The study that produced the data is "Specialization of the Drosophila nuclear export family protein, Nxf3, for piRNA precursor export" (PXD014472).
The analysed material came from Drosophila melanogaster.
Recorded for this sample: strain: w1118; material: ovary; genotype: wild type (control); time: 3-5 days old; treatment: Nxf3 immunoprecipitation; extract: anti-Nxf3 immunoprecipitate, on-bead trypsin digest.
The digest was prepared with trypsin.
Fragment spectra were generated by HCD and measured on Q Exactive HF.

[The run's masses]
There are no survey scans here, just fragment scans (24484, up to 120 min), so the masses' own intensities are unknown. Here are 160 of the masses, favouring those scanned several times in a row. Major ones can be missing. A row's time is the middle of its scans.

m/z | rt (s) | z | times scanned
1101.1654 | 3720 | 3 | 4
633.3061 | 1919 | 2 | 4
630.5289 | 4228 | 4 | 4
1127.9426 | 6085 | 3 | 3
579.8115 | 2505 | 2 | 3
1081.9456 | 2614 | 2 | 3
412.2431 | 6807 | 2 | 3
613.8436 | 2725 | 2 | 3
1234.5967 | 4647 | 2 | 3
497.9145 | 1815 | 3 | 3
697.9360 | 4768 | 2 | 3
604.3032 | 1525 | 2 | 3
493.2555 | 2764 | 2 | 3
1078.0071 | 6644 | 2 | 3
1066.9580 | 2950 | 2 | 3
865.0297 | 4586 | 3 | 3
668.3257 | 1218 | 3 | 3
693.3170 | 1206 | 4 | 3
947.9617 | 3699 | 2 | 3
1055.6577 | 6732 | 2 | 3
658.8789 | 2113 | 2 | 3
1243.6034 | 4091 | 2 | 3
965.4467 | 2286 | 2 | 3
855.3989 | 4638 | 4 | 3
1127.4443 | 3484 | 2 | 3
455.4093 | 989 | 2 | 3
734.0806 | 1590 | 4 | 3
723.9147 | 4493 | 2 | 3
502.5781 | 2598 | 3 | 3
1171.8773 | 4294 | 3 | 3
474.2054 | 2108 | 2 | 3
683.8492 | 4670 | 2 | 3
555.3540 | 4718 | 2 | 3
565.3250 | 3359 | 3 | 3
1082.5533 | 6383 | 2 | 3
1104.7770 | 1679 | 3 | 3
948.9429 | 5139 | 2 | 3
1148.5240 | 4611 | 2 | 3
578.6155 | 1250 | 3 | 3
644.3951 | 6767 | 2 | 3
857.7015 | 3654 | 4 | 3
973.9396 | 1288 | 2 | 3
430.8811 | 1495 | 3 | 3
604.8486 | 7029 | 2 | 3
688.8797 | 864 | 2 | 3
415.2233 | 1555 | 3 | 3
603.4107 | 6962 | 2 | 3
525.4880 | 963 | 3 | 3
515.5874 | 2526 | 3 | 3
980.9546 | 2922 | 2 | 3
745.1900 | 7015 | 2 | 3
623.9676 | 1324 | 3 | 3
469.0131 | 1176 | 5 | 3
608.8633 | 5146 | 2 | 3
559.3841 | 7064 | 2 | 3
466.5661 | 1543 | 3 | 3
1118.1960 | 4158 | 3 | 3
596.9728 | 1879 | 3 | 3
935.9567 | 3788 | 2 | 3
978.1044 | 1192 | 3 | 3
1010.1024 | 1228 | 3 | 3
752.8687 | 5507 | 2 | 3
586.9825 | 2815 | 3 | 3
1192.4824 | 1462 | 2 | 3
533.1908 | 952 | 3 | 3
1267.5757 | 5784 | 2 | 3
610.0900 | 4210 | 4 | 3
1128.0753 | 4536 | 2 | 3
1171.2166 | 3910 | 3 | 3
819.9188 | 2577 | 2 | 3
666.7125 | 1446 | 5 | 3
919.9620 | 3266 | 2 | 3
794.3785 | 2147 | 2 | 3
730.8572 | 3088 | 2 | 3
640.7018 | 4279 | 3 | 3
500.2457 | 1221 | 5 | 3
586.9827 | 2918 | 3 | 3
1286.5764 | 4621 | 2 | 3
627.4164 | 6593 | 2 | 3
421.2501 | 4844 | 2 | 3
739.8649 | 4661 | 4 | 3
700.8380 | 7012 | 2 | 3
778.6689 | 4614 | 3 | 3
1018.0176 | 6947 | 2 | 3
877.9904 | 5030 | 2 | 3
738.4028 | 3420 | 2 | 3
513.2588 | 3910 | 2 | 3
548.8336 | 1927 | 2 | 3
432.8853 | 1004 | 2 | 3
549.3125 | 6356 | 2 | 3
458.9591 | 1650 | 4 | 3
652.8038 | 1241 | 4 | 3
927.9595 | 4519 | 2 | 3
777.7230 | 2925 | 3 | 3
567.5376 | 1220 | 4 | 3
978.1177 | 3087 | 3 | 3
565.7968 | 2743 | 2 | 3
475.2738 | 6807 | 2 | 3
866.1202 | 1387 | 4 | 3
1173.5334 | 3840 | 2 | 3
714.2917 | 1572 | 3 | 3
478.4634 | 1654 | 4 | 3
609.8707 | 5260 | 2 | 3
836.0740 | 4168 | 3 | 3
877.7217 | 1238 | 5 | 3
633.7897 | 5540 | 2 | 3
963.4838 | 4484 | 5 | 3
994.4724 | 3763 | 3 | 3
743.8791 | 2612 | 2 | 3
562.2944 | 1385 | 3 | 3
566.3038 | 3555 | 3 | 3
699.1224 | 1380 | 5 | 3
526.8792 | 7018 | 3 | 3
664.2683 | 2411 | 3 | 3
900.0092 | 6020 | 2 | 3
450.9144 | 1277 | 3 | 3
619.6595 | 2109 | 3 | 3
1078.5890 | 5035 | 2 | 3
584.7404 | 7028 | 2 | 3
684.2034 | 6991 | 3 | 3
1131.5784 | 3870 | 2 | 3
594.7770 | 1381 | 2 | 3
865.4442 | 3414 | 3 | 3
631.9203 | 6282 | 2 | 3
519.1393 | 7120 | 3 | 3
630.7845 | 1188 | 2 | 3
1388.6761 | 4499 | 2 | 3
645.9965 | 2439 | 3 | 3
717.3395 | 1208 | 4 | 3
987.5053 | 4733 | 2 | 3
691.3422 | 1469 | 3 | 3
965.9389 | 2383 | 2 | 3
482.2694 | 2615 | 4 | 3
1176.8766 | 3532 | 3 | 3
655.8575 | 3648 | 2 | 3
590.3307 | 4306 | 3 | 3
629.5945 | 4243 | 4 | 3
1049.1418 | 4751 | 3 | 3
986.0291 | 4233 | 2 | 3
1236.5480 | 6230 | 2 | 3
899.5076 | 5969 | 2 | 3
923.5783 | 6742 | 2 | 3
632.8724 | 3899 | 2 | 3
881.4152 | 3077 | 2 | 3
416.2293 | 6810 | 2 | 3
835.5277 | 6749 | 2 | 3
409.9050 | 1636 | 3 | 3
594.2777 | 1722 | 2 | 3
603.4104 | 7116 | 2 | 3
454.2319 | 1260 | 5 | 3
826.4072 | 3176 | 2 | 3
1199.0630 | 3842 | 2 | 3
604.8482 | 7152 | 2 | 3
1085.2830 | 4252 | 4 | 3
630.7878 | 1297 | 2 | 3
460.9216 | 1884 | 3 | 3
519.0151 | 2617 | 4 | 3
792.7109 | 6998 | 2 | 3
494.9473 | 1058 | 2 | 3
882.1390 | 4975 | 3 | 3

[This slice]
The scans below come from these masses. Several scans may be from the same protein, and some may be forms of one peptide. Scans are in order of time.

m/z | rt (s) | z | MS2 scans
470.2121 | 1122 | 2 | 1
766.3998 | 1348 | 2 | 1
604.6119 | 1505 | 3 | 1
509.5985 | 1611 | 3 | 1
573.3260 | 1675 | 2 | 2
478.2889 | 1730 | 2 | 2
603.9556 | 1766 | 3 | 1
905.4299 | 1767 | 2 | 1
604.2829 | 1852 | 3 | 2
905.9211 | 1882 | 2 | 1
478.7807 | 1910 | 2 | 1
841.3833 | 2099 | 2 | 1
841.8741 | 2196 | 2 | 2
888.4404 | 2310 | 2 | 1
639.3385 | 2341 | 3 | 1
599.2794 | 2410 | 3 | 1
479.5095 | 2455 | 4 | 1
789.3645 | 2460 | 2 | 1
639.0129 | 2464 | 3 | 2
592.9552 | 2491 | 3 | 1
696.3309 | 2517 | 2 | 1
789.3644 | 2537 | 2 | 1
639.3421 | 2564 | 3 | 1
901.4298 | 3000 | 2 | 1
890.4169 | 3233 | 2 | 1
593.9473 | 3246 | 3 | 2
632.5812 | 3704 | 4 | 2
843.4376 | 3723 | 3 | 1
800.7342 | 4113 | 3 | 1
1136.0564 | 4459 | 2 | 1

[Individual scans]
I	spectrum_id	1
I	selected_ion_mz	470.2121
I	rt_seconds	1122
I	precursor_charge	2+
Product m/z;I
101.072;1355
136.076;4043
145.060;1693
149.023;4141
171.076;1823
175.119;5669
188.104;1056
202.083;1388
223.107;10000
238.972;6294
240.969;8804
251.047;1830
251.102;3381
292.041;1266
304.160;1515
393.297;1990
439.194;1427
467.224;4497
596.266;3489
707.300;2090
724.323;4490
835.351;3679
Shortlist:
1) NTQEYER	0.99
Protein: Myosin heavy chain, non-muscle (zip, Q99323)
Fragment matches:
- 101.072: imm(Q)
- 136.076: imm(Y)
- 175.119: y1
- 188.104: a2
- 304.160: y2
- 467.224: y3
- 596.266: y4
- 707.300: y5-NH3
- 724.323: y5

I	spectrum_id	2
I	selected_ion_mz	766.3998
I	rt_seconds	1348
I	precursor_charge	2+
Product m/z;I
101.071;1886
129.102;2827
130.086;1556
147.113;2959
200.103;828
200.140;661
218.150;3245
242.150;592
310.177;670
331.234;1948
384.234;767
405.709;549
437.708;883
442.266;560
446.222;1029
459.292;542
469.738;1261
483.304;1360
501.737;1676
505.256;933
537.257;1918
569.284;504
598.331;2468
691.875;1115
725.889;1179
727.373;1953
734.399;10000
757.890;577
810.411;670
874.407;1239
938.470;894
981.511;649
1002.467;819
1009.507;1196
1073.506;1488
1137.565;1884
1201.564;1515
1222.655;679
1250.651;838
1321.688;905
Shortlist:
1) RVQVDEM(ox)QAQLAK	0.99
Protein: Myosin heavy chain, non-muscle (zip, Q99323)
Fragment matches:
- 101.071: imm(Q)
- 129.102: y1-H2O
- 130.086: y1-NH3
- 147.113: y1
- 200.103: int. QA
- 200.140: y2-H2O
- 218.150: y2
- 242.150: int. QL
- 331.234: y3
- 384.234: b3
- 437.708: b7^2+
- 442.266: y4-NH3
- 459.292: y4
- 483.304: b4
- 501.737: b8^2+
- 537.257: b9^2+
- 598.331: b5
- 727.373: b6
- 734.399: prec-CH4SO^2+
- 757.890: prec-NH3^2+
- 810.411: b7-CH4SO
- 874.407: b7
- 938.470: b8-CH4SO
- 1002.467: b8
- 1009.507: b9-CH4SO
- 1073.506: b9
- 1137.565: b10-CH4SO
- 1201.564: b10
- 1250.651: b11-CH4SO
- 1321.688: b12-CH4SO

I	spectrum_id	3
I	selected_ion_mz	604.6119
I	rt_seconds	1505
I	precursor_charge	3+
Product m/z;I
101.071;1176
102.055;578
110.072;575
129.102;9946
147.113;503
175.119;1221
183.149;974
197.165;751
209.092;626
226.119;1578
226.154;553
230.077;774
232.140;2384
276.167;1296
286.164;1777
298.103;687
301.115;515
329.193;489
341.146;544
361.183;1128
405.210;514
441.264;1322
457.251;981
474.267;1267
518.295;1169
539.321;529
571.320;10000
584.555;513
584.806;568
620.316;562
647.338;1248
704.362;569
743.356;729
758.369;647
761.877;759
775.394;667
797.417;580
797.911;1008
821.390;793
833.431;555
Shortlist:
1) KQELEDM(ox)M(ox)QELETR	0.90
Protein: Myosin heavy chain, non-muscle (zip, Q99323)
Fragment matches:
- 101.071: imm(Q)
- 102.055: imm(E)
- 175.119: y1
- 276.167: y2
- 405.210: y3
- 518.295: y4
- 647.338: y5
- 743.356: b6
- 758.369: y6-NH3
- 775.394: y6

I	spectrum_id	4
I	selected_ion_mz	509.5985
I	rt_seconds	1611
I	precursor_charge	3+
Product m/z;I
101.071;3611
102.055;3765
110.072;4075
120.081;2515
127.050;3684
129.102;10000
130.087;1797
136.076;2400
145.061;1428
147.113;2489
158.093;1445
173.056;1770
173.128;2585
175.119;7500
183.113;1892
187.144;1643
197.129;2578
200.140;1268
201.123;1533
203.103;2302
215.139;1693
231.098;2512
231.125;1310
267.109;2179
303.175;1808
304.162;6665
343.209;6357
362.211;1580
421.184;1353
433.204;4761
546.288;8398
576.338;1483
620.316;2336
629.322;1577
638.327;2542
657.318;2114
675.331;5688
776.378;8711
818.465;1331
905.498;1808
Shortlist:
1) AKHEATITELEER	0.98
Protein: Myosin heavy chain, non-muscle (zip, Q99323)
Fragment matches:
- 102.055: imm(E)
- 110.072: imm(H)
- 158.093: y1-NH3
- 175.119: y1
- 183.113: b2-NH3
- 187.144: int. TI-CO
- 197.129: int. TI-H2O
- 200.140: b2
- 203.103: int. TE-CO
- 215.139: int. TI
- 231.098: int. TE
- 267.109: int. HE
- 304.162: y2
- 433.204: y3
- 546.288: y4
- 620.316: b6-H2O
- 638.327: b6
- 657.318: y5-H2O
- 675.331: y5
- 776.378: y6

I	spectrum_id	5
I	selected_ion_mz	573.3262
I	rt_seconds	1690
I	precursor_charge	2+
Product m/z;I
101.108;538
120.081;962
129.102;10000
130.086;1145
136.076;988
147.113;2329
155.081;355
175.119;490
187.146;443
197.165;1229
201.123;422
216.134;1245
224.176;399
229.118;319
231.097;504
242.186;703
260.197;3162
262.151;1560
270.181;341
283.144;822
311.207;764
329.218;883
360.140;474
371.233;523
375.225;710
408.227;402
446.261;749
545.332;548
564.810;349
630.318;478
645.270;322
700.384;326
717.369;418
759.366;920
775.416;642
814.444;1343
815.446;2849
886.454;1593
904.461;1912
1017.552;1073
Shortlist:
1) KIETEVADLK	0.99
Protein: Myosin heavy chain, non-muscle (zip, Q99323)
Fragment matches:
- 101.108: a1
- 129.102: y1-H2O
- 130.086: y1-NH3
- 147.113: y1
- 224.176: b2-H2O
- 242.186: b2
- 260.197: y2
- 360.140: int. ETE
- 371.233: b3
- 375.225: y3
- 446.261: y4
- 545.332: y5
- 564.810: prec-NH3^2+
- 700.384: b6
- 775.416: y7
- 886.454: b8
- 904.461: y8
- 1017.552: y9

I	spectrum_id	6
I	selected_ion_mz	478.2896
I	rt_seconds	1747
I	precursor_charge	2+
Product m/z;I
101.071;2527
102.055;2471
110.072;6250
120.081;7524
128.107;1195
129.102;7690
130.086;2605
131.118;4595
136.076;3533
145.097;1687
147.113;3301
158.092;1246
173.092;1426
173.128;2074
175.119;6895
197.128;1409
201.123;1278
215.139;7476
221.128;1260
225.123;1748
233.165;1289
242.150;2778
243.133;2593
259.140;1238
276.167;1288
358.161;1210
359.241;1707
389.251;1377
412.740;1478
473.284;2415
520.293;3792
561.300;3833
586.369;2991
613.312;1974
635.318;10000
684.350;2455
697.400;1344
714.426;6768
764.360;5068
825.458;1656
Shortlist:
1) LQQLNAIR	0.99
Protein: Myosin heavy chain, non-muscle (zip, Q99323)
Fragment matches:
- 101.071: imm(Q)
- 158.092: y1-NH3
- 175.119: y1
- 225.123: b2-NH3
- 242.150: b2
- 359.241: y3
- 473.284: y4
- 586.369: y5
- 697.400: y6-NH3
- 714.426: y6
- 825.458: y7-NH3

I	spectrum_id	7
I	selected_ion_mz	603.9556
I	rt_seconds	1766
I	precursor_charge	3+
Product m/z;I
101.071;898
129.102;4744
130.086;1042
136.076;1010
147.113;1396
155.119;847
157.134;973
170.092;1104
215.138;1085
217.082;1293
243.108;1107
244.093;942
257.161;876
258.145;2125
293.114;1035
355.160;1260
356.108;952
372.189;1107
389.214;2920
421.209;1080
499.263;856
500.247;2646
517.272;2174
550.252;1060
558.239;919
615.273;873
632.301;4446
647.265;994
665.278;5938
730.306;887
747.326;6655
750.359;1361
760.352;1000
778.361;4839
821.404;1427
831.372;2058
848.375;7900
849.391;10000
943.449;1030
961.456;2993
Shortlist:
1) KYEEDLALTDDQNQK	0.99
Protein: Myosin heavy chain, non-muscle (zip, Q99323)
Fragment matches:
- 101.071: imm(Q)
- 129.102: y1-H2O
- 130.086: y1-NH3
- 136.076: imm(Y)
- 147.113: y1
- 215.138: int. LT
- 217.082: int. TD
- 243.108: int. QN
- 244.093: int. DQ
- 257.161: y2-H2O
- 258.145: y2-NH3
- 293.114: int. YE
- 372.189: y3-NH3
- 389.214: y3
- 421.209: b3
- 499.263: y4-H2O
- 500.247: y4-NH3
- 517.272: y4
- 550.252: b4
- 615.273: y5-NH3
- 632.301: y5
- 647.265: b5-H2O
- 665.278: b5
- 730.306: y6-NH3
- 747.326: y6
- 760.352: b6-H2O
- 778.361: b6
- 821.404: a7
- 848.375: y7
- 849.391: b7
- 943.449: y8-H2O
- 961.456: y8

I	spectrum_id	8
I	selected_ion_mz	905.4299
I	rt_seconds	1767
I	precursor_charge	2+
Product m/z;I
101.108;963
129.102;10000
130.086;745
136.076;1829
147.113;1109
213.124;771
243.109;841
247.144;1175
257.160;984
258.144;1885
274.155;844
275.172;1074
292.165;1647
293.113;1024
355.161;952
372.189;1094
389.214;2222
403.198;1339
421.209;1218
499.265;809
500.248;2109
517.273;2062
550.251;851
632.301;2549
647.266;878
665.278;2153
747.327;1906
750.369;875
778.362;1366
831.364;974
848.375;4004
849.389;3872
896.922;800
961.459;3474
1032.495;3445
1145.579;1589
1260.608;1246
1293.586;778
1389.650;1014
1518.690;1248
The same neutral mass as scan 7, in a different charge state and at about the same time. Shared peaks include scan 7's b6, y1, y3, y4, y5, y6, y7 and y8.
Shortlist:
1) KYEEDLALTDDQNQK	0.99
Protein: Myosin heavy chain, non-muscle (zip, Q99323)
Fragment matches:
- 101.108: a1
- 129.102: y1-H2O
- 130.086: y1-NH3
- 136.076: imm(Y)
- 147.113: y1
- 243.109: int. QN
- 257.160: y2-H2O
- 258.144: y2-NH3
- 274.155: b2-H2O
- 275.172: y2
- 292.165: b2
- 293.113: int. YE
- 372.189: y3-NH3
- 389.214: y3
- 403.198: b3-H2O
- 421.209: b3
- 499.265: y4-H2O
- 500.248: y4-NH3
- 517.273: y4
- 550.251: b4
- 632.301: y5
- 647.266: b5-H2O
- 665.278: b5
- 747.327: y6
- 750.369: a6
- 778.362: b6
- 848.375: y7
- 896.922: prec-NH3^2+
- 961.459: y8
- 1032.495: y9
- 1145.579: y10
- 1260.608: y11
- 1293.586: b11
- 1389.650: y12
- 1518.690: y13

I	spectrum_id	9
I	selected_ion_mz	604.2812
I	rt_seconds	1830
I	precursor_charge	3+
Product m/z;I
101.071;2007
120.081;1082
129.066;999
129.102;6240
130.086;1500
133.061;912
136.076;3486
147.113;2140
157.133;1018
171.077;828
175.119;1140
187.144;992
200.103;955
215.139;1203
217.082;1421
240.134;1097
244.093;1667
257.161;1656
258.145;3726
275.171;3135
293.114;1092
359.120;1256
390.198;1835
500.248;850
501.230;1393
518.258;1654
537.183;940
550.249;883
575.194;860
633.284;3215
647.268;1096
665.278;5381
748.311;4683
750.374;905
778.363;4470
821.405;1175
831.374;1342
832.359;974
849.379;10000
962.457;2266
Against scan 8, the neutral mass is about 0.98 Da heavier. Recurring here: scan 8's b4, b5, b6, y1 and y2. Shifted by that mass: that scan's y3 to 390.198, y4 to 518.258, y5 to 633.284, y6 to 748.311.
Shortlist:
1) KYEEDLALTDDQN(deam)QK	0.99
Protein: Myosin heavy chain, non-muscle (zip, Q99323)
Fragment matches:
- 101.071: imm(Q)
- 129.102: y1-H2O
- 130.086: y1-NH3
- 136.076: imm(Y)
- 147.113: y1
- 187.144: int. LT-CO
- 215.139: int. LT
- 217.082: int. TD
- 244.093: int. DQ
- 257.161: y2-H2O
- 258.145: y2-NH3
- 275.171: y2
- 293.114: int. YE
- 359.120: int. DDQ
- 390.198: y3
- 500.248: y4-H2O
- 501.230: y4-NH3
- 518.258: y4
- 537.183: int. YEED
- 550.249: b4
- 633.284: y5
- 647.268: b5-H2O
- 665.278: b5
- 748.311: y6
- 778.363: b6

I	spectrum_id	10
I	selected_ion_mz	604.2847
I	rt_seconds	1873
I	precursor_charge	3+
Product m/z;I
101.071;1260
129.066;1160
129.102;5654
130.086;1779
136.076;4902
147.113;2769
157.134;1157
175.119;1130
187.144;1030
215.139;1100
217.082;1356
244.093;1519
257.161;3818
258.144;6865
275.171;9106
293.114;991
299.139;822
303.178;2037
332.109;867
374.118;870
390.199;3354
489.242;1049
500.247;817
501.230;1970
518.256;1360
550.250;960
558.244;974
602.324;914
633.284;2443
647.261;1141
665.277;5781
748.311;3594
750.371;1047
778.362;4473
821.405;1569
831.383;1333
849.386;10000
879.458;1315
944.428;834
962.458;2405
The same precursor as scan 9. The peaks in common include scan 9's b5, b6, y1, y2, y3, y4, y5 and y6.
Shortlist:
1) KYEEDLALTDDQN(deam)QK	0.99
Protein: Myosin heavy chain, non-muscle (zip, Q99323)
Fragment matches:
- 101.071: imm(Q)
- 129.102: y1-H2O
- 130.086: y1-NH3
- 136.076: imm(Y)
- 147.113: y1
- 187.144: int. LT-CO
- 215.139: int. LT
- 217.082: int. TD
- 244.093: int. DQ
- 257.161: y2-H2O
- 258.144: y2-NH3
- 275.171: y2
- 293.114: int. YE
- 332.109: int. TDD
- 374.118: int. EED
- 390.199: y3
- 500.247: y4-H2O
- 501.230: y4-NH3
- 518.256: y4
- 550.250: b4
- 633.284: y5
- 647.261: b5-H2O
- 665.277: b5
- 748.311: y6
- 750.371: a6
- 778.362: b6
- 831.383: b7-H2O
- 944.428: y8-H2O

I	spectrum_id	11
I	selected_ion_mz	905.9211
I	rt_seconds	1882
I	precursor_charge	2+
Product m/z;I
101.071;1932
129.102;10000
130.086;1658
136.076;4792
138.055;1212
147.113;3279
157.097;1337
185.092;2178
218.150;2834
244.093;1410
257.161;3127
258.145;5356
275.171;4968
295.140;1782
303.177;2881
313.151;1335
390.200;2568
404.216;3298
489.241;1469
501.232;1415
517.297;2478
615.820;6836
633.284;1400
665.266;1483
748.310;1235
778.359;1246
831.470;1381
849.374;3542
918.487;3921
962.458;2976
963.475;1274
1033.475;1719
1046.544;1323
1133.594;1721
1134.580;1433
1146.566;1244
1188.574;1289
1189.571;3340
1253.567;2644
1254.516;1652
The same neutral mass as scan 10, in a different charge state and at about the same time. Recurring here: scan 10's b5, b6, y1, y2, y3, y5 and y6.
Shortlist:
1) KYEEDLALTDDQN(deam)QK	0.99
Protein: Myosin heavy chain, non-muscle (zip, Q99323)
Fragment matches:
- 101.071: imm(Q)
- 129.102: y1-H2O
- 130.086: y1-NH3
- 136.076: imm(Y)
- 147.113: y1
- 257.161: y2-H2O
- 258.145: y2-NH3
- 275.171: y2
- 390.200: y3
- 501.232: y4-NH3
- 633.284: y5
- 665.266: b5
- 748.310: y6
- 778.359: b6
- 962.458: y8
- 1033.475: y9
- 1146.566: y10

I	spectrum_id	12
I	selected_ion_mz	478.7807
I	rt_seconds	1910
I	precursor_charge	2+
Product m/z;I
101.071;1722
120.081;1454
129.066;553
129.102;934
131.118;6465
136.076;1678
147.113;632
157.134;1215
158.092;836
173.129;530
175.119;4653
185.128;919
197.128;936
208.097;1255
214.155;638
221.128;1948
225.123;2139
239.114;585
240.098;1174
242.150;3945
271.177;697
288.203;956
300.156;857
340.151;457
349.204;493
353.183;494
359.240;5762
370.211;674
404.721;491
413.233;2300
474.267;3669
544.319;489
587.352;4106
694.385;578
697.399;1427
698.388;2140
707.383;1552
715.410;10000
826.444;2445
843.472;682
Compared with scan 6, the neutral mass is about 0.98 Da heavier. Shared peaks include scan 6's b2, y1 and y3. Moved by the same mass: scan 6's y4 to 474.267, y5 to 587.352, y6 to 715.410.
Shortlist:
1) LQQLN(deam)AIR	0.99
Protein: Myosin heavy chain, non-muscle (zip, Q99323)
Fragment matches:
- 101.071: imm(Q)
- 157.134: int. AI-CO
- 158.092: y1-NH3
- 175.119: y1
- 185.128: int. AI
- 214.155: a2
- 225.123: b2-NH3
- 242.150: b2
- 271.177: y2-NH3
- 288.203: y2
- 300.156: int. LN(deam)A
- 353.183: b3-NH3
- 359.240: y3
- 370.211: b3
- 474.267: y4
- 587.352: y5
- 698.388: y6-NH3
- 715.410: y6
- 826.444: y7-NH3
- 843.472: y7

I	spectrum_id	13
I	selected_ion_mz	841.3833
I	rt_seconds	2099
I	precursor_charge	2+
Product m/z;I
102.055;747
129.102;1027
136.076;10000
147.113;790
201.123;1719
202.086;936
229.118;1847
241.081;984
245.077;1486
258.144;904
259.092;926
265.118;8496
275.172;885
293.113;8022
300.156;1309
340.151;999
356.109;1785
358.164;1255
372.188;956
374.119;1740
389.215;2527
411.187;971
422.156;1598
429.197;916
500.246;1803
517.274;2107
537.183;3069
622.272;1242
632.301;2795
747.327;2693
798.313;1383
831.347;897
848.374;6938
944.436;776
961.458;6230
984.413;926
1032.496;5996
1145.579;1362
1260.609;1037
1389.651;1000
Compared with scan 7, the neutral mass is about 128.09 Da lighter. Recurring here: scan 7's y1, y3, y4, y5, y6, y7 and y8. Shifted by that mass: scan 7's b3 to 293.113 (b2 here), b4 to 422.156 (b3 here), b5 to 537.183 (b4 here).
Shortlist:
1) YEEDLALTDDQNQK	0.99
Protein: Myosin heavy chain, non-muscle (zip, Q99323)
Fragment matches:
- 102.055: imm(E)
- 129.102: y1-H2O
- 136.076: imm(Y)
- 147.113: y1
- 201.123: int. DL-CO
- 229.118: int. DL
- 241.081: int. EE-H2O
- 245.077: int. ED
- 258.144: y2-NH3
- 259.092: int. EE
- 265.118: a2
- 275.172: y2
- 293.113: b2
- 300.156: int. DLA
- 340.151: int. EDL-H2O
- 356.109: int. EED-H2O
- 358.164: int. EDL
- 372.188: y3-NH3
- 374.119: int. EED
- 389.215: y3
- 422.156: b3
- 429.197: int. EDLA
- 500.246: y4-NH3
- 517.274: y4
- 537.183: b4
- 632.301: y5
- 747.327: y6
- 831.347: y7-NH3
- 848.374: y7
- 944.436: y8-NH3
- 961.458: y8
- 1032.496: y9
- 1145.579: y10
- 1260.609: y11
- 1389.651: y12

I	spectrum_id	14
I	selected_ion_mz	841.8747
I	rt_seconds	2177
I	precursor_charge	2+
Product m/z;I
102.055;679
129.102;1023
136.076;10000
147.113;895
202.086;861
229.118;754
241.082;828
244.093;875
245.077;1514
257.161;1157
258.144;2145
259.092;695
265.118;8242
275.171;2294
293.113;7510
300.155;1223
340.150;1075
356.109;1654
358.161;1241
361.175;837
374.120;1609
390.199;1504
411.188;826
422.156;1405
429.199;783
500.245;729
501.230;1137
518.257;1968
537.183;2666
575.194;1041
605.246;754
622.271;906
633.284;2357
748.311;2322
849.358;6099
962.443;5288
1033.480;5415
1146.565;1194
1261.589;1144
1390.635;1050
Compared with scan 13, the neutral mass is about 0.98 Da heavier. Shared peaks include that scan's b2, b3, b4, y1 and y2. Moved by the same mass: scan 13's y3 to 390.199, y4 to 518.257, y5 to 633.284, y6 to 748.311, y7 to 849.358.
Shortlist:
1) YEEDLALTDDQN(deam)QK	0.99
Protein: Myosin heavy chain, non-muscle (zip, Q99323)
Fragment matches:
- 102.055: imm(E)
- 129.102: y1-H2O
- 136.076: imm(Y)
- 147.113: y1
- 229.118: int. DL
- 241.082: int. EE-H2O
- 244.093: int. DQ
- 245.077: int. ED
- 257.161: y2-H2O
- 258.144: y2-NH3
- 259.092: int. EE
- 265.118: a2
- 275.171: y2
- 293.113: b2
- 300.155: int. DLA
- 340.150: int. EDL-H2O
- 356.109: int. EED-H2O
- 358.161: int. EDL
- 374.120: int. EED
- 390.199: y3
- 422.156: b3
- 429.199: int. EDLA
- 500.245: y4-H2O
- 501.230: y4-NH3
- 518.257: y4
- 537.183: b4
- 633.284: y5
- 748.311: y6
- 849.358: y7
- 962.443: y8
- 1033.480: y9
- 1146.565: y10
- 1261.589: y11
- 1390.635: y12

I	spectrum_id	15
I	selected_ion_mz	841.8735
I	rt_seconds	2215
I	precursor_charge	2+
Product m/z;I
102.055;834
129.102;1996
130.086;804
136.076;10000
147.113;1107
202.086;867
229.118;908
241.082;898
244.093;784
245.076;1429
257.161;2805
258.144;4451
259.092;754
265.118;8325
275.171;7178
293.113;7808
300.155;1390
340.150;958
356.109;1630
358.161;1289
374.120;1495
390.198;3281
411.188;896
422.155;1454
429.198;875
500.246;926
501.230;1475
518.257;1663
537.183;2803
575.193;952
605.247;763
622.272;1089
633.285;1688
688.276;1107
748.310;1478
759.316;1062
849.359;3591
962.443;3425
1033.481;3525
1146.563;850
The same precursor as scan 14. Shared peaks include scan 14's y3, y4, y5, y6, y7, y8, y9 and y10.
Shortlist:
1) YEEDLALTDDQN(deam)QK	0.99
Protein: Myosin heavy chain, non-muscle (zip, Q99323)
Fragment matches:
- 102.055: imm(E)
- 129.102: y1-H2O
- 130.086: y1-NH3
- 136.076: imm(Y)
- 147.113: y1
- 229.118: int. DL
- 241.082: int. EE-H2O
- 244.093: int. DQ
- 245.076: int. ED
- 257.161: y2-H2O
- 258.144: y2-NH3
- 259.092: int. EE
- 265.118: a2
- 275.171: y2
- 293.113: b2
- 300.155: int. DLA
- 340.150: int. EDL-H2O
- 356.109: int. EED-H2O
- 358.161: int. EDL
- 374.120: int. EED
- 390.198: y3
- 422.155: b3
- 429.198: int. EDLA
- 500.246: y4-H2O
- 501.230: y4-NH3
- 518.257: y4
- 537.183: b4
- 633.285: y5
- 748.310: y6
- 849.359: y7
- 962.443: y8
- 1033.481: y9
- 1146.563: y10

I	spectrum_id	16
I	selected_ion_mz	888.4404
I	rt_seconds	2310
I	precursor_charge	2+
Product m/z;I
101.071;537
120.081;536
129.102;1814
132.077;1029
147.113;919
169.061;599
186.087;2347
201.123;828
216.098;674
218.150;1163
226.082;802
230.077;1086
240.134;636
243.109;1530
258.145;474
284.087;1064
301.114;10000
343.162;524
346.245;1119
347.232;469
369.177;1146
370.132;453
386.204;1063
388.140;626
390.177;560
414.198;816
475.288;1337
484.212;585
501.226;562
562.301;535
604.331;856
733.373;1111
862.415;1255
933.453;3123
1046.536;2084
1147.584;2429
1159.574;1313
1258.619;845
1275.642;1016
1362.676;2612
Shortlist:
1) ANDLSQTLAEEEEKAK	0.99
Protein: Myosin heavy chain, non-muscle (zip, Q99323)
Fragment matches:
- 101.071: imm(Q)
- 129.102: y1-H2O
- 147.113: y1
- 169.061: b2-NH3
- 186.087: b2
- 201.123: y2-NH3
- 216.098: int. SQ
- 218.150: y2
- 230.077: int. ND
- 240.134: int. EK-H2O
- 258.145: int. EK
- 284.087: b3-NH3
- 301.114: b3
- 343.162: int. NDL
- 346.245: y3
- 386.204: a4
- 414.198: b4
- 475.288: y4
- 501.226: b5
- 604.331: y5
- 733.373: y6
- 862.415: y7
- 933.453: y8
- 1046.536: y9
- 1147.584: y10
- 1258.619: y11-NH3
- 1275.642: y11
- 1362.676: y12

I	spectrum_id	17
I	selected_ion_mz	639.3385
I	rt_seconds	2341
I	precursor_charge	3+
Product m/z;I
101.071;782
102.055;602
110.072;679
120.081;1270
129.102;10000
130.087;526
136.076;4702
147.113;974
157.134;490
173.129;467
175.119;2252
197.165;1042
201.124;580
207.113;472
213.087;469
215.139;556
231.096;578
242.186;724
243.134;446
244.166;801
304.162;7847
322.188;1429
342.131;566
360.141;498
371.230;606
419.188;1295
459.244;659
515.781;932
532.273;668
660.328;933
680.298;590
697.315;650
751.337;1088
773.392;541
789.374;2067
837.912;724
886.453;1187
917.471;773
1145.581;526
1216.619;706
Against scan 5, the neutral mass is about 770.36 Da heavier. The peaks in common include that scan's b2, b3 and b8. Shifted by that mass: that scan's y1 to 917.471 (y7 here), y3 to 1145.581 (y9 here), y4 to 1216.619 (y10 here).
Shortlist:
1) KIETEVADLKEQLN(deam)ER	0.99
Protein: Myosin heavy chain, non-muscle (zip, Q99323)
Fragment matches:
- 101.071: imm(Q)
- 102.055: imm(E)
- 175.119: y1
- 213.087: int. ET-H2O
- 215.139: int. IE-CO
- 231.096: int. ET
- 242.186: b2
- 243.134: int. IE
- 304.162: y2
- 342.131: int. ETE-H2O
- 360.141: int. ETE
- 371.230: b3
- 419.188: y3
- 515.781: y8^2+
- 532.273: y4
- 660.328: y5
- 773.392: y13^2+
- 789.374: y6
- 837.912: y14^2+
- 886.453: b8
- 917.471: y7
- 1145.581: y9
- 1216.619: y10

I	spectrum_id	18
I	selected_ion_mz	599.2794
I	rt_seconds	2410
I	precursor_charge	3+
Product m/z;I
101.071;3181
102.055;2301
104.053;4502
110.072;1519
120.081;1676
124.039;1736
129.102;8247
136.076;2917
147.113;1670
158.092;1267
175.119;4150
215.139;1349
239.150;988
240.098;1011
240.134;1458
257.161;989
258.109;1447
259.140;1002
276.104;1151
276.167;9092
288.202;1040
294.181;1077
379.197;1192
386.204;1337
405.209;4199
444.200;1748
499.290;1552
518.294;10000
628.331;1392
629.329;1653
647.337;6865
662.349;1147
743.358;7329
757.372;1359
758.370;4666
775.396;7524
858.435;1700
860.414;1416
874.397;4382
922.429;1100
Relative to scan 3, this peptide measures about 16.00 Da lighter. The peaks in common include scan 3's b6, y1, y2, y3, y4, y5 and y6.
Shortlist:
1) KQELEDMM(ox)QELETR	0.98
Protein: Myosin heavy chain, non-muscle (zip, Q99323)
Fragment matches:
- 101.071: imm(Q)
- 102.055: imm(E)
- 104.053: imm(M)
- 120.081: b2-H2O^2+
- 158.092: y1-NH3
- 175.119: y1
- 239.150: b2-H2O
- 240.098: int. QE-H2O
- 240.134: b2-NH3
- 257.161: b2
- 258.109: int. QE
- 259.140: y2-NH3
- 276.104: int. M(ox)Q
- 276.167: y2
- 379.197: y6-H2O^2+
- 386.204: b3
- 405.209: y3
- 499.290: b4
- 518.294: y4
- 628.331: b5
- 629.329: y5-H2O
- 647.337: y5
- 743.358: b6
- 758.370: y6-NH3
- 775.396: y6
- 858.435: y7-CH4SO
- 874.397: b7
- 922.429: y7

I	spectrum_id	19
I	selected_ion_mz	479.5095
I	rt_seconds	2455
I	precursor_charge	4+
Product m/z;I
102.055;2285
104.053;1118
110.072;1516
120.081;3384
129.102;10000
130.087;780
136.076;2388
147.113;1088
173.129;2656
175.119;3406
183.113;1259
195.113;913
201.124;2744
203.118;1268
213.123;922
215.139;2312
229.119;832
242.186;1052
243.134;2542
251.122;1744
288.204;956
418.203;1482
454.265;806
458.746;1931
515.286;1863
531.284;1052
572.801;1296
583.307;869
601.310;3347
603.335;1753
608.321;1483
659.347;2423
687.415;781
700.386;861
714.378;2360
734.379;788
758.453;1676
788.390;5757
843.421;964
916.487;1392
Relative to scan 17, this peptide measures about 0.98 Da lighter. Shared peaks include that scan's b2 and y1. Shifted by that mass: scan 17's y3 to 418.203, y4 to 531.284, y5 to 659.347, y6 to 788.390, y7 to 916.487.
Shortlist:
1) KIETEVADLKEQLNER	0.99
Protein: Myosin heavy chain, non-muscle (zip, Q99323)
Fragment matches:
- 102.055: imm(E)
- 175.119: y1
- 242.186: b2
- 418.203: y3
- 454.265: b4-H2O
- 458.746: y7^2+
- 515.286: y8^2+
- 531.284: y4
- 572.801: y9^2+
- 583.307: b5-H2O
- 608.321: y10^2+
- 659.347: y5
- 700.386: b6
- 788.390: y6
- 916.487: y7

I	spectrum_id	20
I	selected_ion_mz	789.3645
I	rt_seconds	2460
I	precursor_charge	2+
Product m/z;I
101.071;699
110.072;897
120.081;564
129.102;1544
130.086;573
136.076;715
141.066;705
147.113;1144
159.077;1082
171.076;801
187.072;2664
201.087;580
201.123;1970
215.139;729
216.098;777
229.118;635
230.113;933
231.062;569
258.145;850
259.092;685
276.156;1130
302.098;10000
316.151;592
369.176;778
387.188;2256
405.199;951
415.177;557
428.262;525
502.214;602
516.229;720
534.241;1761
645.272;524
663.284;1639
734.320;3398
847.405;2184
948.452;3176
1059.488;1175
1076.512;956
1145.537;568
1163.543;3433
Shortlist:
1) AN(deam)DLSQTLAEEEEK	0.98
Protein: Myosin heavy chain, non-muscle (zip, Q99323)
Fragment matches:
- 101.071: imm(Q)
- 129.102: y1-H2O
- 130.086: y1-NH3
- 147.113: y1
- 159.077: a2
- 187.072: b2
- 201.087: int. AE
- 201.123: int. LS
- 215.139: int. TL
- 216.098: int. SQ
- 229.118: int. DL
- 230.113: int. QT
- 231.062: int. N(deam)D
- 258.145: y2-H2O
- 259.092: int. EE
- 276.156: y2
- 302.098: b3
- 316.151: int. DLS
- 387.188: y3-H2O
- 405.199: y3
- 502.214: b5
- 516.229: y4-H2O
- 534.241: y4
- 645.272: y5-H2O
- 663.284: y5
- 734.320: y6
- 847.405: y7
- 948.452: y8
- 1059.488: y9-NH3
- 1076.512: y9
- 1145.537: y10-H2O
- 1163.543: y10

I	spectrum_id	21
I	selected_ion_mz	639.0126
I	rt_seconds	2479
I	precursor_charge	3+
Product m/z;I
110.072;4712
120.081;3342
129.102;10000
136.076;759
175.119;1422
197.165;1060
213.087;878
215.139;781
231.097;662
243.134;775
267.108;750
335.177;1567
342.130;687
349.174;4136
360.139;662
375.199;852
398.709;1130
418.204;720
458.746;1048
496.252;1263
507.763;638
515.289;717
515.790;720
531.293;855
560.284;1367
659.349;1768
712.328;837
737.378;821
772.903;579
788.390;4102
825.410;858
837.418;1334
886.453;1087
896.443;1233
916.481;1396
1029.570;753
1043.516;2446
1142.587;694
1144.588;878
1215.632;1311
The same neutral mass as scan 19, in a different charge state and at about the same time. Shared peaks include that scan's y1, y3, y4, y5, y6, y7, y7^2+ and y8^2+.
Shortlist:
1) KIETEVADLKEQLNER	0.99
Protein: Myosin heavy chain, non-muscle (zip, Q99323)
Fragment matches:
- 175.119: y1
- 342.130: int. ETE-H2O
- 360.139: int. ETE
- 418.204: y3
- 458.746: y7^2+
- 515.289: y8^2+
- 515.790: y8^2+ M+1
- 531.293: y4
- 659.349: y5
- 772.903: y13^2+
- 788.390: y6
- 837.418: y14^2+
- 886.453: b8
- 916.481: y7
- 1029.570: y8
- 1144.588: y9
- 1215.632: y10

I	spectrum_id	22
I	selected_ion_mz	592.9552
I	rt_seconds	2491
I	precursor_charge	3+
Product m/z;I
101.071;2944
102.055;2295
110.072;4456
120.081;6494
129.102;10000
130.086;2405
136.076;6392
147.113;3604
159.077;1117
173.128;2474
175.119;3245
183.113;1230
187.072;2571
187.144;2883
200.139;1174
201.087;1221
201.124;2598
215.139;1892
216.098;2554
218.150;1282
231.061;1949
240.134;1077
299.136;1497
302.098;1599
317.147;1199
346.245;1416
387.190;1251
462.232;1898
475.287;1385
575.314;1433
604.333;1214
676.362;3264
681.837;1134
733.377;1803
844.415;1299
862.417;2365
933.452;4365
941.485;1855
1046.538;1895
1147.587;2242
Against scan 16, the neutral mass is about 0.98 Da heavier. Shared peaks include that scan's y3, y4, y5, y6, y7, y8, y9 and y10. Shifted by that mass: scan 16's b2 to 187.072, b3 to 302.098.
Shortlist:
1) AN(deam)DLSQTLAEEEEKAK	0.98
Protein: Myosin heavy chain, non-muscle (zip, Q99323)
Fragment matches:
- 101.071: imm(Q)
- 102.055: imm(E)
- 129.102: y1-H2O
- 130.086: y1-NH3
- 147.113: y1
- 159.077: a2
- 187.072: b2
- 200.139: y2-H2O
- 201.124: y2-NH3
- 218.150: y2
- 299.136: int. SQT-H2O
- 302.098: b3
- 317.147: int. SQT
- 346.245: y3
- 387.190: int. EEK
- 475.287: y4
- 604.333: y5
- 681.837: y12^2+
- 733.377: y6
- 844.415: b8
- 862.417: y7
- 933.452: y8
- 1046.538: y9
- 1147.587: y10

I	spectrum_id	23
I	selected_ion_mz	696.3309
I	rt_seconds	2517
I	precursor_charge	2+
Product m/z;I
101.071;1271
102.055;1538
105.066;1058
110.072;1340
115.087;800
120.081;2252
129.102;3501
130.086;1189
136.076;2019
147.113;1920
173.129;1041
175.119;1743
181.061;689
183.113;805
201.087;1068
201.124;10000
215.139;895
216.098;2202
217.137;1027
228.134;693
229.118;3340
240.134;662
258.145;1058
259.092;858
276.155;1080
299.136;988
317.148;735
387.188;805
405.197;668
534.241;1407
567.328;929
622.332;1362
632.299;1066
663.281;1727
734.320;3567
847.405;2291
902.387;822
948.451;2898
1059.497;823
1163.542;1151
Against scan 20, this peptide measures about 186.07 Da lighter. The peaks in common include that scan's y2, y3, y4, y5, y6, y7, y8 and y10.
Shortlist:
1) DLSQTLAEEEEK	0.99
Protein: Myosin heavy chain, non-muscle (zip, Q99323)
Fragment matches:
- 101.071: imm(Q)
- 102.055: imm(E)
- 129.102: y1-H2O
- 130.086: y1-NH3
- 147.113: y1
- 201.087: int. AE
- 201.124: a2
- 215.139: int. TL
- 216.098: int. SQ
- 229.118: b2
- 258.145: y2-H2O
- 259.092: int. EE
- 276.155: y2
- 299.136: int. SQT-H2O
- 317.148: int. SQT
- 387.188: y3-H2O
- 405.197: y3
- 534.241: y4
- 663.281: y5
- 734.320: y6
- 847.405: y7
- 948.451: y8
- 1163.542: y10

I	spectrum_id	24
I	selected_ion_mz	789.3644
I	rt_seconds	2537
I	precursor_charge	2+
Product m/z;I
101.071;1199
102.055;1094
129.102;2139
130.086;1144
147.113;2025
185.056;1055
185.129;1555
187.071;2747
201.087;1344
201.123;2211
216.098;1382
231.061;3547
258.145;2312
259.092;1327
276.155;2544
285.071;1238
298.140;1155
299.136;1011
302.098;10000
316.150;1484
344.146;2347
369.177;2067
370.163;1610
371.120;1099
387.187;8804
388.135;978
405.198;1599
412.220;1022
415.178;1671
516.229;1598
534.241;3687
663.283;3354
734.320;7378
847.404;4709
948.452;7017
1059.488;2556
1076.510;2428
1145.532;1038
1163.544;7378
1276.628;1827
The same precursor as scan 20. The peaks in common include that scan's y3, y4, y5, y6, y7, y8, y9 and y10.
Shortlist:
1) AN(deam)DLSQTLAEEEEK	0.95
Protein: Myosin heavy chain, non-muscle (zip, Q99323)
Fragment matches:
- 101.071: imm(Q)
- 102.055: imm(E)
- 129.102: y1-H2O
- 130.086: y1-NH3
- 147.113: y1
- 185.129: int. LA
- 187.071: b2
- 201.087: int. AE
- 201.123: int. LS
- 216.098: int. SQ
- 231.061: int. N(deam)D
- 258.145: y2-H2O
- 259.092: int. EE
- 276.155: y2
- 285.071: b3-NH3
- 298.140: int. DLS-H2O
- 302.098: b3
- 316.150: int. DLS
- 344.146: int. N(deam)DL
- 387.187: y3-H2O
- 388.135: int. EEE
- 405.198: y3
- 415.178: b4
- 516.229: y4-H2O
- 534.241: y4
- 663.283: y5
- 734.320: y6
- 847.404: y7
- 948.452: y8
- 1059.488: y9-NH3
- 1076.510: y9
- 1145.532: y10-H2O
- 1163.544: y10
- 1276.628: y11

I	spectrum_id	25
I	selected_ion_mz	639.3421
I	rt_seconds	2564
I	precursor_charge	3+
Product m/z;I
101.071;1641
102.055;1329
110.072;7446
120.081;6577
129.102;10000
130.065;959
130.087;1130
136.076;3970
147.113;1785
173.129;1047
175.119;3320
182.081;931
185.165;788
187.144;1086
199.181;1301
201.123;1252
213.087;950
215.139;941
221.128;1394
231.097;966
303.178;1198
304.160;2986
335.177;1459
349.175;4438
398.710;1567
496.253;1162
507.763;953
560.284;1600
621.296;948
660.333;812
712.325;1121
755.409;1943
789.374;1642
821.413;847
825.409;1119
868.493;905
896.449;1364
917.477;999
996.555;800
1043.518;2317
The same precursor as scan 17, but 4 min later. Shared peaks include scan 17's y1, y2, y5, y6 and y7.
Shortlist:
1) KIETEVADLKEQLN(deam)ER	0.75
2) KIETEVADLKEQ(deam)LNER	0.05
Protein: Myosin heavy chain, non-muscle (zip, Q99323), if the peptide is right
Fragment matches for the first candidate:
- 101.071: imm(Q)
- 102.055: imm(E)
- 175.119: y1
- 304.160: y2
- 660.333: y5
- 789.374: y6
- 917.477: y7

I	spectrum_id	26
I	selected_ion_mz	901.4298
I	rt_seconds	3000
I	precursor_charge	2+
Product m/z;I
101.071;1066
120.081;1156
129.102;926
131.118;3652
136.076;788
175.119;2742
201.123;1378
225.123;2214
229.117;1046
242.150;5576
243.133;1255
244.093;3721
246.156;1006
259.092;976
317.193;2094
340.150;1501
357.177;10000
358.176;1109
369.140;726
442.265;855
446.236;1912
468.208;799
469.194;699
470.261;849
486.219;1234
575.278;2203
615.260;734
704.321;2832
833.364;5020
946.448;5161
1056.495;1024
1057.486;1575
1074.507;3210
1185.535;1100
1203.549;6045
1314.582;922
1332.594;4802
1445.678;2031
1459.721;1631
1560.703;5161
Shortlist:
1) IQDLEEQLEEEEAAR	0.99
Protein: Myosin heavy chain, non-muscle (zip, Q99323)
Fragment matches:
- 101.071: imm(Q)
- 175.119: y1
- 201.123: int. DL-CO
- 225.123: b2-NH3
- 229.117: int. DL
- 242.150: b2
- 243.133: int. LE
- 244.093: int. QD
- 246.156: y2
- 259.092: int. EE
- 317.193: y3
- 340.150: b3-NH3
- 357.177: b3
- 442.265: a4
- 446.236: y4
- 470.261: b4
- 486.219: int. QDLE
- 575.278: y5
- 704.321: y6
- 833.364: y7
- 946.448: y8
- 1056.495: y9-H2O
- 1057.486: y9-NH3
- 1074.507: y9
- 1185.535: y10-H2O
- 1203.549: y10
- 1314.582: y11-H2O
- 1332.594: y11
- 1445.678: y12
- 1560.703: y13

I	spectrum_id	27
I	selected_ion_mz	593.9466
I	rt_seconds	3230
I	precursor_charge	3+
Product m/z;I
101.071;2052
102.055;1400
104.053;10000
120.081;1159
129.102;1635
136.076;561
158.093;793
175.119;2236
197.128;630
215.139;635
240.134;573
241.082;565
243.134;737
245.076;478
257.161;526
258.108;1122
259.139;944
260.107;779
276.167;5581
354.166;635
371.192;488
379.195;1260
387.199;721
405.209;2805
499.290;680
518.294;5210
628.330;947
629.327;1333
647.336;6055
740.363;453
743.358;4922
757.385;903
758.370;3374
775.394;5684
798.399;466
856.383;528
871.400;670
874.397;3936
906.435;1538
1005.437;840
Against scan 18, this peptide measures about 16.00 Da lighter. Recurring here: that scan's b6, b7, y1, y2, y3, y4, y5 and y6. Moved by the same mass: scan 18's y7 to 906.435.
Shortlist:
1) KQELEDMMQELETR	0.99
Protein: Myosin heavy chain, non-muscle (zip, Q99323)
Fragment matches:
- 101.071: imm(Q)
- 102.055: imm(E)
- 104.053: imm(M)
- 120.081: b2-H2O^2+
- 158.093: y1-NH3
- 175.119: y1
- 215.139: int. EL-CO
- 240.134: b2-NH3
- 243.134: int. EL
- 245.076: int. ED
- 257.161: b2
- 258.108: int. QE
- 259.139: y2-NH3
- 260.107: int. MQ
- 276.167: y2
- 371.192: int. QEL
- 379.195: y6-H2O^2+
- 387.199: y3-H2O
- 405.209: y3
- 499.290: b4
- 518.294: y4
- 628.330: b5
- 629.327: y5-H2O
- 647.336: y5
- 743.358: b6
- 757.385: y6-H2O
- 758.370: y6-NH3
- 775.394: y6
- 856.383: b7-H2O
- 874.397: b7
- 906.435: y7
- 1005.437: b8

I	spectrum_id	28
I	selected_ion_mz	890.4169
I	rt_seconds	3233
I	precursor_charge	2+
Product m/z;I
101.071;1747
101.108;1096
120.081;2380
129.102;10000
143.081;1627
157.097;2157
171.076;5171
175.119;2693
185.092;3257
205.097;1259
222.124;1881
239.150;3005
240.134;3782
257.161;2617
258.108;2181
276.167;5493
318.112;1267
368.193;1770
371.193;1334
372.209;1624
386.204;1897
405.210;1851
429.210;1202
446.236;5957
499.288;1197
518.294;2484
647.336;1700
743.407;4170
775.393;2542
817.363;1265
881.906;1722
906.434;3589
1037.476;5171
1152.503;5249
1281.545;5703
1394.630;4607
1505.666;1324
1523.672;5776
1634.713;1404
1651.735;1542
The same neutral mass as scan 27, at another charge and at about the same time. Shared peaks include scan 27's b4, y1, y2, y3, y4, y5, y6 and y7.
Shortlist:
1) KQELEDMMQELETR	0.99
Protein: Myosin heavy chain, non-muscle (zip, Q99323)
Fragment matches:
- 101.071: imm(Q)
- 101.108: a1
- 175.119: y1
- 239.150: b2-H2O
- 240.134: b2-NH3
- 257.161: b2
- 258.108: int. QE
- 276.167: y2
- 368.193: b3-H2O
- 371.193: int. QEL
- 386.204: b3
- 405.210: y3
- 499.288: b4
- 518.294: y4
- 647.336: y5
- 775.393: y6
- 817.363: y13-H2O^2+
- 881.906: prec-NH3^2+
- 906.434: y7
- 1037.476: y8
- 1152.503: y9
- 1281.545: y10
- 1394.630: y11
- 1505.666: y12-H2O
- 1523.672: y12
- 1634.713: y13-NH3
- 1651.735: y13

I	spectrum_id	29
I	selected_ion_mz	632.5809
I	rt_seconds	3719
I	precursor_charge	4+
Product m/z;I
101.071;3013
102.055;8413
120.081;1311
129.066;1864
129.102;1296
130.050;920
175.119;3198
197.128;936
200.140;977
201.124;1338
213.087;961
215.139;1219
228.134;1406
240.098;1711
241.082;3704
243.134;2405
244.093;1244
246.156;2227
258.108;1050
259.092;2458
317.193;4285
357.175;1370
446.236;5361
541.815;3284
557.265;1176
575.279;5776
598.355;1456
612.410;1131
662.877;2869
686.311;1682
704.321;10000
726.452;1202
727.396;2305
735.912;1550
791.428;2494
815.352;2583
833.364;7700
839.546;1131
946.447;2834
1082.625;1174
Against scan 26, this peptide measures about 725.45 Da heavier. Shared peaks include that scan's y1, y2, y3, y4, y5, y6, y7 and y8. Shifted by that mass: scan 26's b3 to 1082.625 (b9 here).
Shortlist:
1) KKLELNIQDLEEQLEEEEAAR	0.99
Protein: Myosin heavy chain, non-muscle (zip, Q99323)
Fragment matches:
- 101.071: imm(Q)
- 102.055: imm(E)
- 129.102: b2^2+
- 175.119: y1
- 200.140: int. LN-CO
- 215.139: int. LE-CO
- 228.134: int. LN
- 240.098: int. EQ-H2O
- 241.082: int. EE-H2O
- 243.134: int. LE
- 244.093: int. QD
- 246.156: y2
- 258.108: int. EQ
- 259.092: int. EE
- 317.193: y3
- 357.175: int. ELN
- 446.236: y4
- 541.815: b9^2+
- 557.265: y5-H2O
- 575.279: y5
- 598.355: b10^2+
- 612.410: b5
- 662.877: b11^2+
- 686.311: y6-H2O
- 704.321: y6
- 726.452: b6
- 727.396: b12^2+
- 791.428: b13^2+
- 815.352: y7-H2O
- 833.364: y7
- 946.447: y8
- 1082.625: b9

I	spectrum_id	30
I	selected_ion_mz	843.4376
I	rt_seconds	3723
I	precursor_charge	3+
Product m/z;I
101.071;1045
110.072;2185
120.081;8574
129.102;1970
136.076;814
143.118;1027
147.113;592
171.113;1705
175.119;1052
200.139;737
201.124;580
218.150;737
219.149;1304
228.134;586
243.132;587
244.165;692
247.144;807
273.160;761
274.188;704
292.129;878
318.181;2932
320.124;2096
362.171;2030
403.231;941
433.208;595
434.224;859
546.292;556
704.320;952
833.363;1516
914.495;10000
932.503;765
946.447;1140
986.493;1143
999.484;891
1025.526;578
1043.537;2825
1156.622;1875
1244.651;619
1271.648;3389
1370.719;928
Shortlist:
1) KKLELNIQDLEEQLEEEEAAR isolated at M+1	0.85
Protein: Myosin heavy chain, non-muscle (zip, Q99323)
Fragment matches:
- 101.071: imm(Q)
- 129.102: b2^2+
- 175.119: y1
- 704.320: y6
- 833.363: y7
- 946.447: y8

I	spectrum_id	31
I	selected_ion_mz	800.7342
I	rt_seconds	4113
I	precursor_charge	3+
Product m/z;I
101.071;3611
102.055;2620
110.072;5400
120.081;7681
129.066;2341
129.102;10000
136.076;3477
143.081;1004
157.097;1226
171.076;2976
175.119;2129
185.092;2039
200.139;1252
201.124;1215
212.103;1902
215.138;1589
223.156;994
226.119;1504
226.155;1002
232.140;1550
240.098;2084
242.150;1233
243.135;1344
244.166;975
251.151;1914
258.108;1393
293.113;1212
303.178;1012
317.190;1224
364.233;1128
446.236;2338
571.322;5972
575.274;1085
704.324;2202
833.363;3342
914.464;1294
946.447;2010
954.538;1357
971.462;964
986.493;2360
Shortlist:
1) KLELNIQDLEEQ(deam)LEEEEAAR	0.30
2) KLELNIQDLEEQLEEEEAAR isolated at M+1	0.30
3) KLELN(deam)IQDLEEQLEEEEAAR	0.25
Protein: Myosin heavy chain, non-muscle (zip, Q99323)
Fragment matches for the first candidate:
- 101.071: imm(Q)
- 102.055: imm(E)
- 175.119: y1
- 317.190: y3
- 446.236: y4
- 575.274: y5
- 704.324: y6
- 833.363: y7
- 946.447: y8
- 954.538: b8

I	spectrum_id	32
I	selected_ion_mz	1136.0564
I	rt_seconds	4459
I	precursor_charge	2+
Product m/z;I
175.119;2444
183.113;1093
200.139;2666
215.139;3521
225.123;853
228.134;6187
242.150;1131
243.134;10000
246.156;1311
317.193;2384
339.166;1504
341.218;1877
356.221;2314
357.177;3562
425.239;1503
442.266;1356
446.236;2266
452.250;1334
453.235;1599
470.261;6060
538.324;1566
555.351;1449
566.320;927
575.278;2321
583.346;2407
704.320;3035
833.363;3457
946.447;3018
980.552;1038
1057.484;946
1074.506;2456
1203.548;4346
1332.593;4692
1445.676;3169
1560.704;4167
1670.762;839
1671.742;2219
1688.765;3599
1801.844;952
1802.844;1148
Compared with scan 29, this peptide measures about 256.20 Da lighter. Shared peaks include scan 29's y1, y2, y3, y4, y5, y6, y7 and y8. Shifted by that mass: scan 29's b5 to 356.221 (b3 here), b6 to 470.261 (b4 here).
Shortlist:
1) LELNIQDLEEQLEEEEAAR	0.99
Protein: Myosin heavy chain, non-muscle (zip, Q99323)
Fragment matches:
- 175.119: y1
- 200.139: int. LN-CO
- 215.139: a2
- 225.123: b2-H2O
- 228.134: int. LN
- 242.150: int. IQ
- 243.134: b2
- 246.156: y2
- 317.193: y3
- 339.166: int. ELN-H2O
- 341.218: int. LNI
- 356.221: b3
- 357.177: int. ELN
- 442.266: a4
- 446.236: y4
- 452.250: b4-H2O
- 453.235: b4-NH3
- 470.261: b4
- 555.351: a5
- 566.320: b5-NH3
- 575.278: y5
- 583.346: b5
- 704.320: y6
- 833.363: y7
- 946.447: y8
- 1057.484: y9-NH3
- 1074.506: y9
- 1203.548: y10
- 1332.593: y11
- 1445.676: y12
- 1560.704: y13
- 1670.762: y14-H2O
- 1671.742: y14-NH3
- 1688.765: y14
- 1801.844: y15
- 1802.844: y15 M+1

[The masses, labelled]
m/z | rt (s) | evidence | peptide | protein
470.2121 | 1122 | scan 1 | NTQEYER | zip
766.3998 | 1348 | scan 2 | RVQVDEM(ox)QAQLAK | zip
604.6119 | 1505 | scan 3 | KQELEDM(ox)M(ox)QELETR | zip
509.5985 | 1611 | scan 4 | AKHEATITELEER | zip
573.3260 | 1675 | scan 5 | KIETEVADLK | zip
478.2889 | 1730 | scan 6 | LQQLNAIR | zip
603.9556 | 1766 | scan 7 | KYEEDLALTDDQNQK | zip
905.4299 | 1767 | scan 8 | KYEEDLALTDDQNQK | zip
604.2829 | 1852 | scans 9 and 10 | KYEEDLALTDDQN(deam)QK | zip
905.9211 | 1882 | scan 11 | KYEEDLALTDDQN(deam)QK | zip
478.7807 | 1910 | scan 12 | LQQLN(deam)AIR | zip
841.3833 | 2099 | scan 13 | YEEDLALTDDQNQK | zip
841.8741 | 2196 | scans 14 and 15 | YEEDLALTDDQN(deam)QK | zip
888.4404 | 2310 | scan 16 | ANDLSQTLAEEEEKAK | zip
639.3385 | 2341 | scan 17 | KIETEVADLKEQLN(deam)ER | zip
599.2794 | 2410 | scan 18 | KQELEDMM(ox)QELETR | zip
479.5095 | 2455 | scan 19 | KIETEVADLKEQLNER | zip
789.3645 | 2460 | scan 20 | AN(deam)DLSQTLAEEEEK | zip
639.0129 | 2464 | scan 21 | KIETEVADLKEQLNER | zip
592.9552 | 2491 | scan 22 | AN(deam)DLSQTLAEEEEKAK | zip
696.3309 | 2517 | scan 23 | DLSQTLAEEEEK | zip
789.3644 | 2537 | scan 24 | AN(deam)DLSQTLAEEEEK | zip
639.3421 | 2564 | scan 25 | KIETEVADLKEQLN(deam)ER (uncertain) | zip, if the peptide is right
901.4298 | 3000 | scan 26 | IQDLEEQLEEEEAAR | zip
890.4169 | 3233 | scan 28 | KQELEDMMQELETR | zip
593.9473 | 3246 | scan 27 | KQELEDMMQELETR | zip
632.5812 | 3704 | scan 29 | KKLELNIQDLEEQLEEEEAAR | zip
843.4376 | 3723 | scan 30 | KKLELNIQDLEEQLEEEEAAR isolated at M+1 | zip
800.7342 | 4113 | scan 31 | KLELNIQDLEEQ(deam)LEEEEAAR (modification uncertain) | zip
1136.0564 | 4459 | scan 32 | LELNIQDLEEQLEEEEAAR | zip

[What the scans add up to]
- Scans 1, 2, 3, 4, 5, 6, 7, 8, 9, 10, 11, 12, 13, 14, 15, 16, 17, 18, 19, 20, 21, 22, 23, 24, 26, 27, 28, 29, 30, 31 and 32: 16 peptides of Myosin heavy chain, non-muscle (zip, Q99323). These scans cover residues 894-901, 958-964, 1001-1014, 1030-1050, 1066-1080, 1092-1107, 1114-1126 and 1143-1171 of its 2057 residues. Scan 25 may belong here too.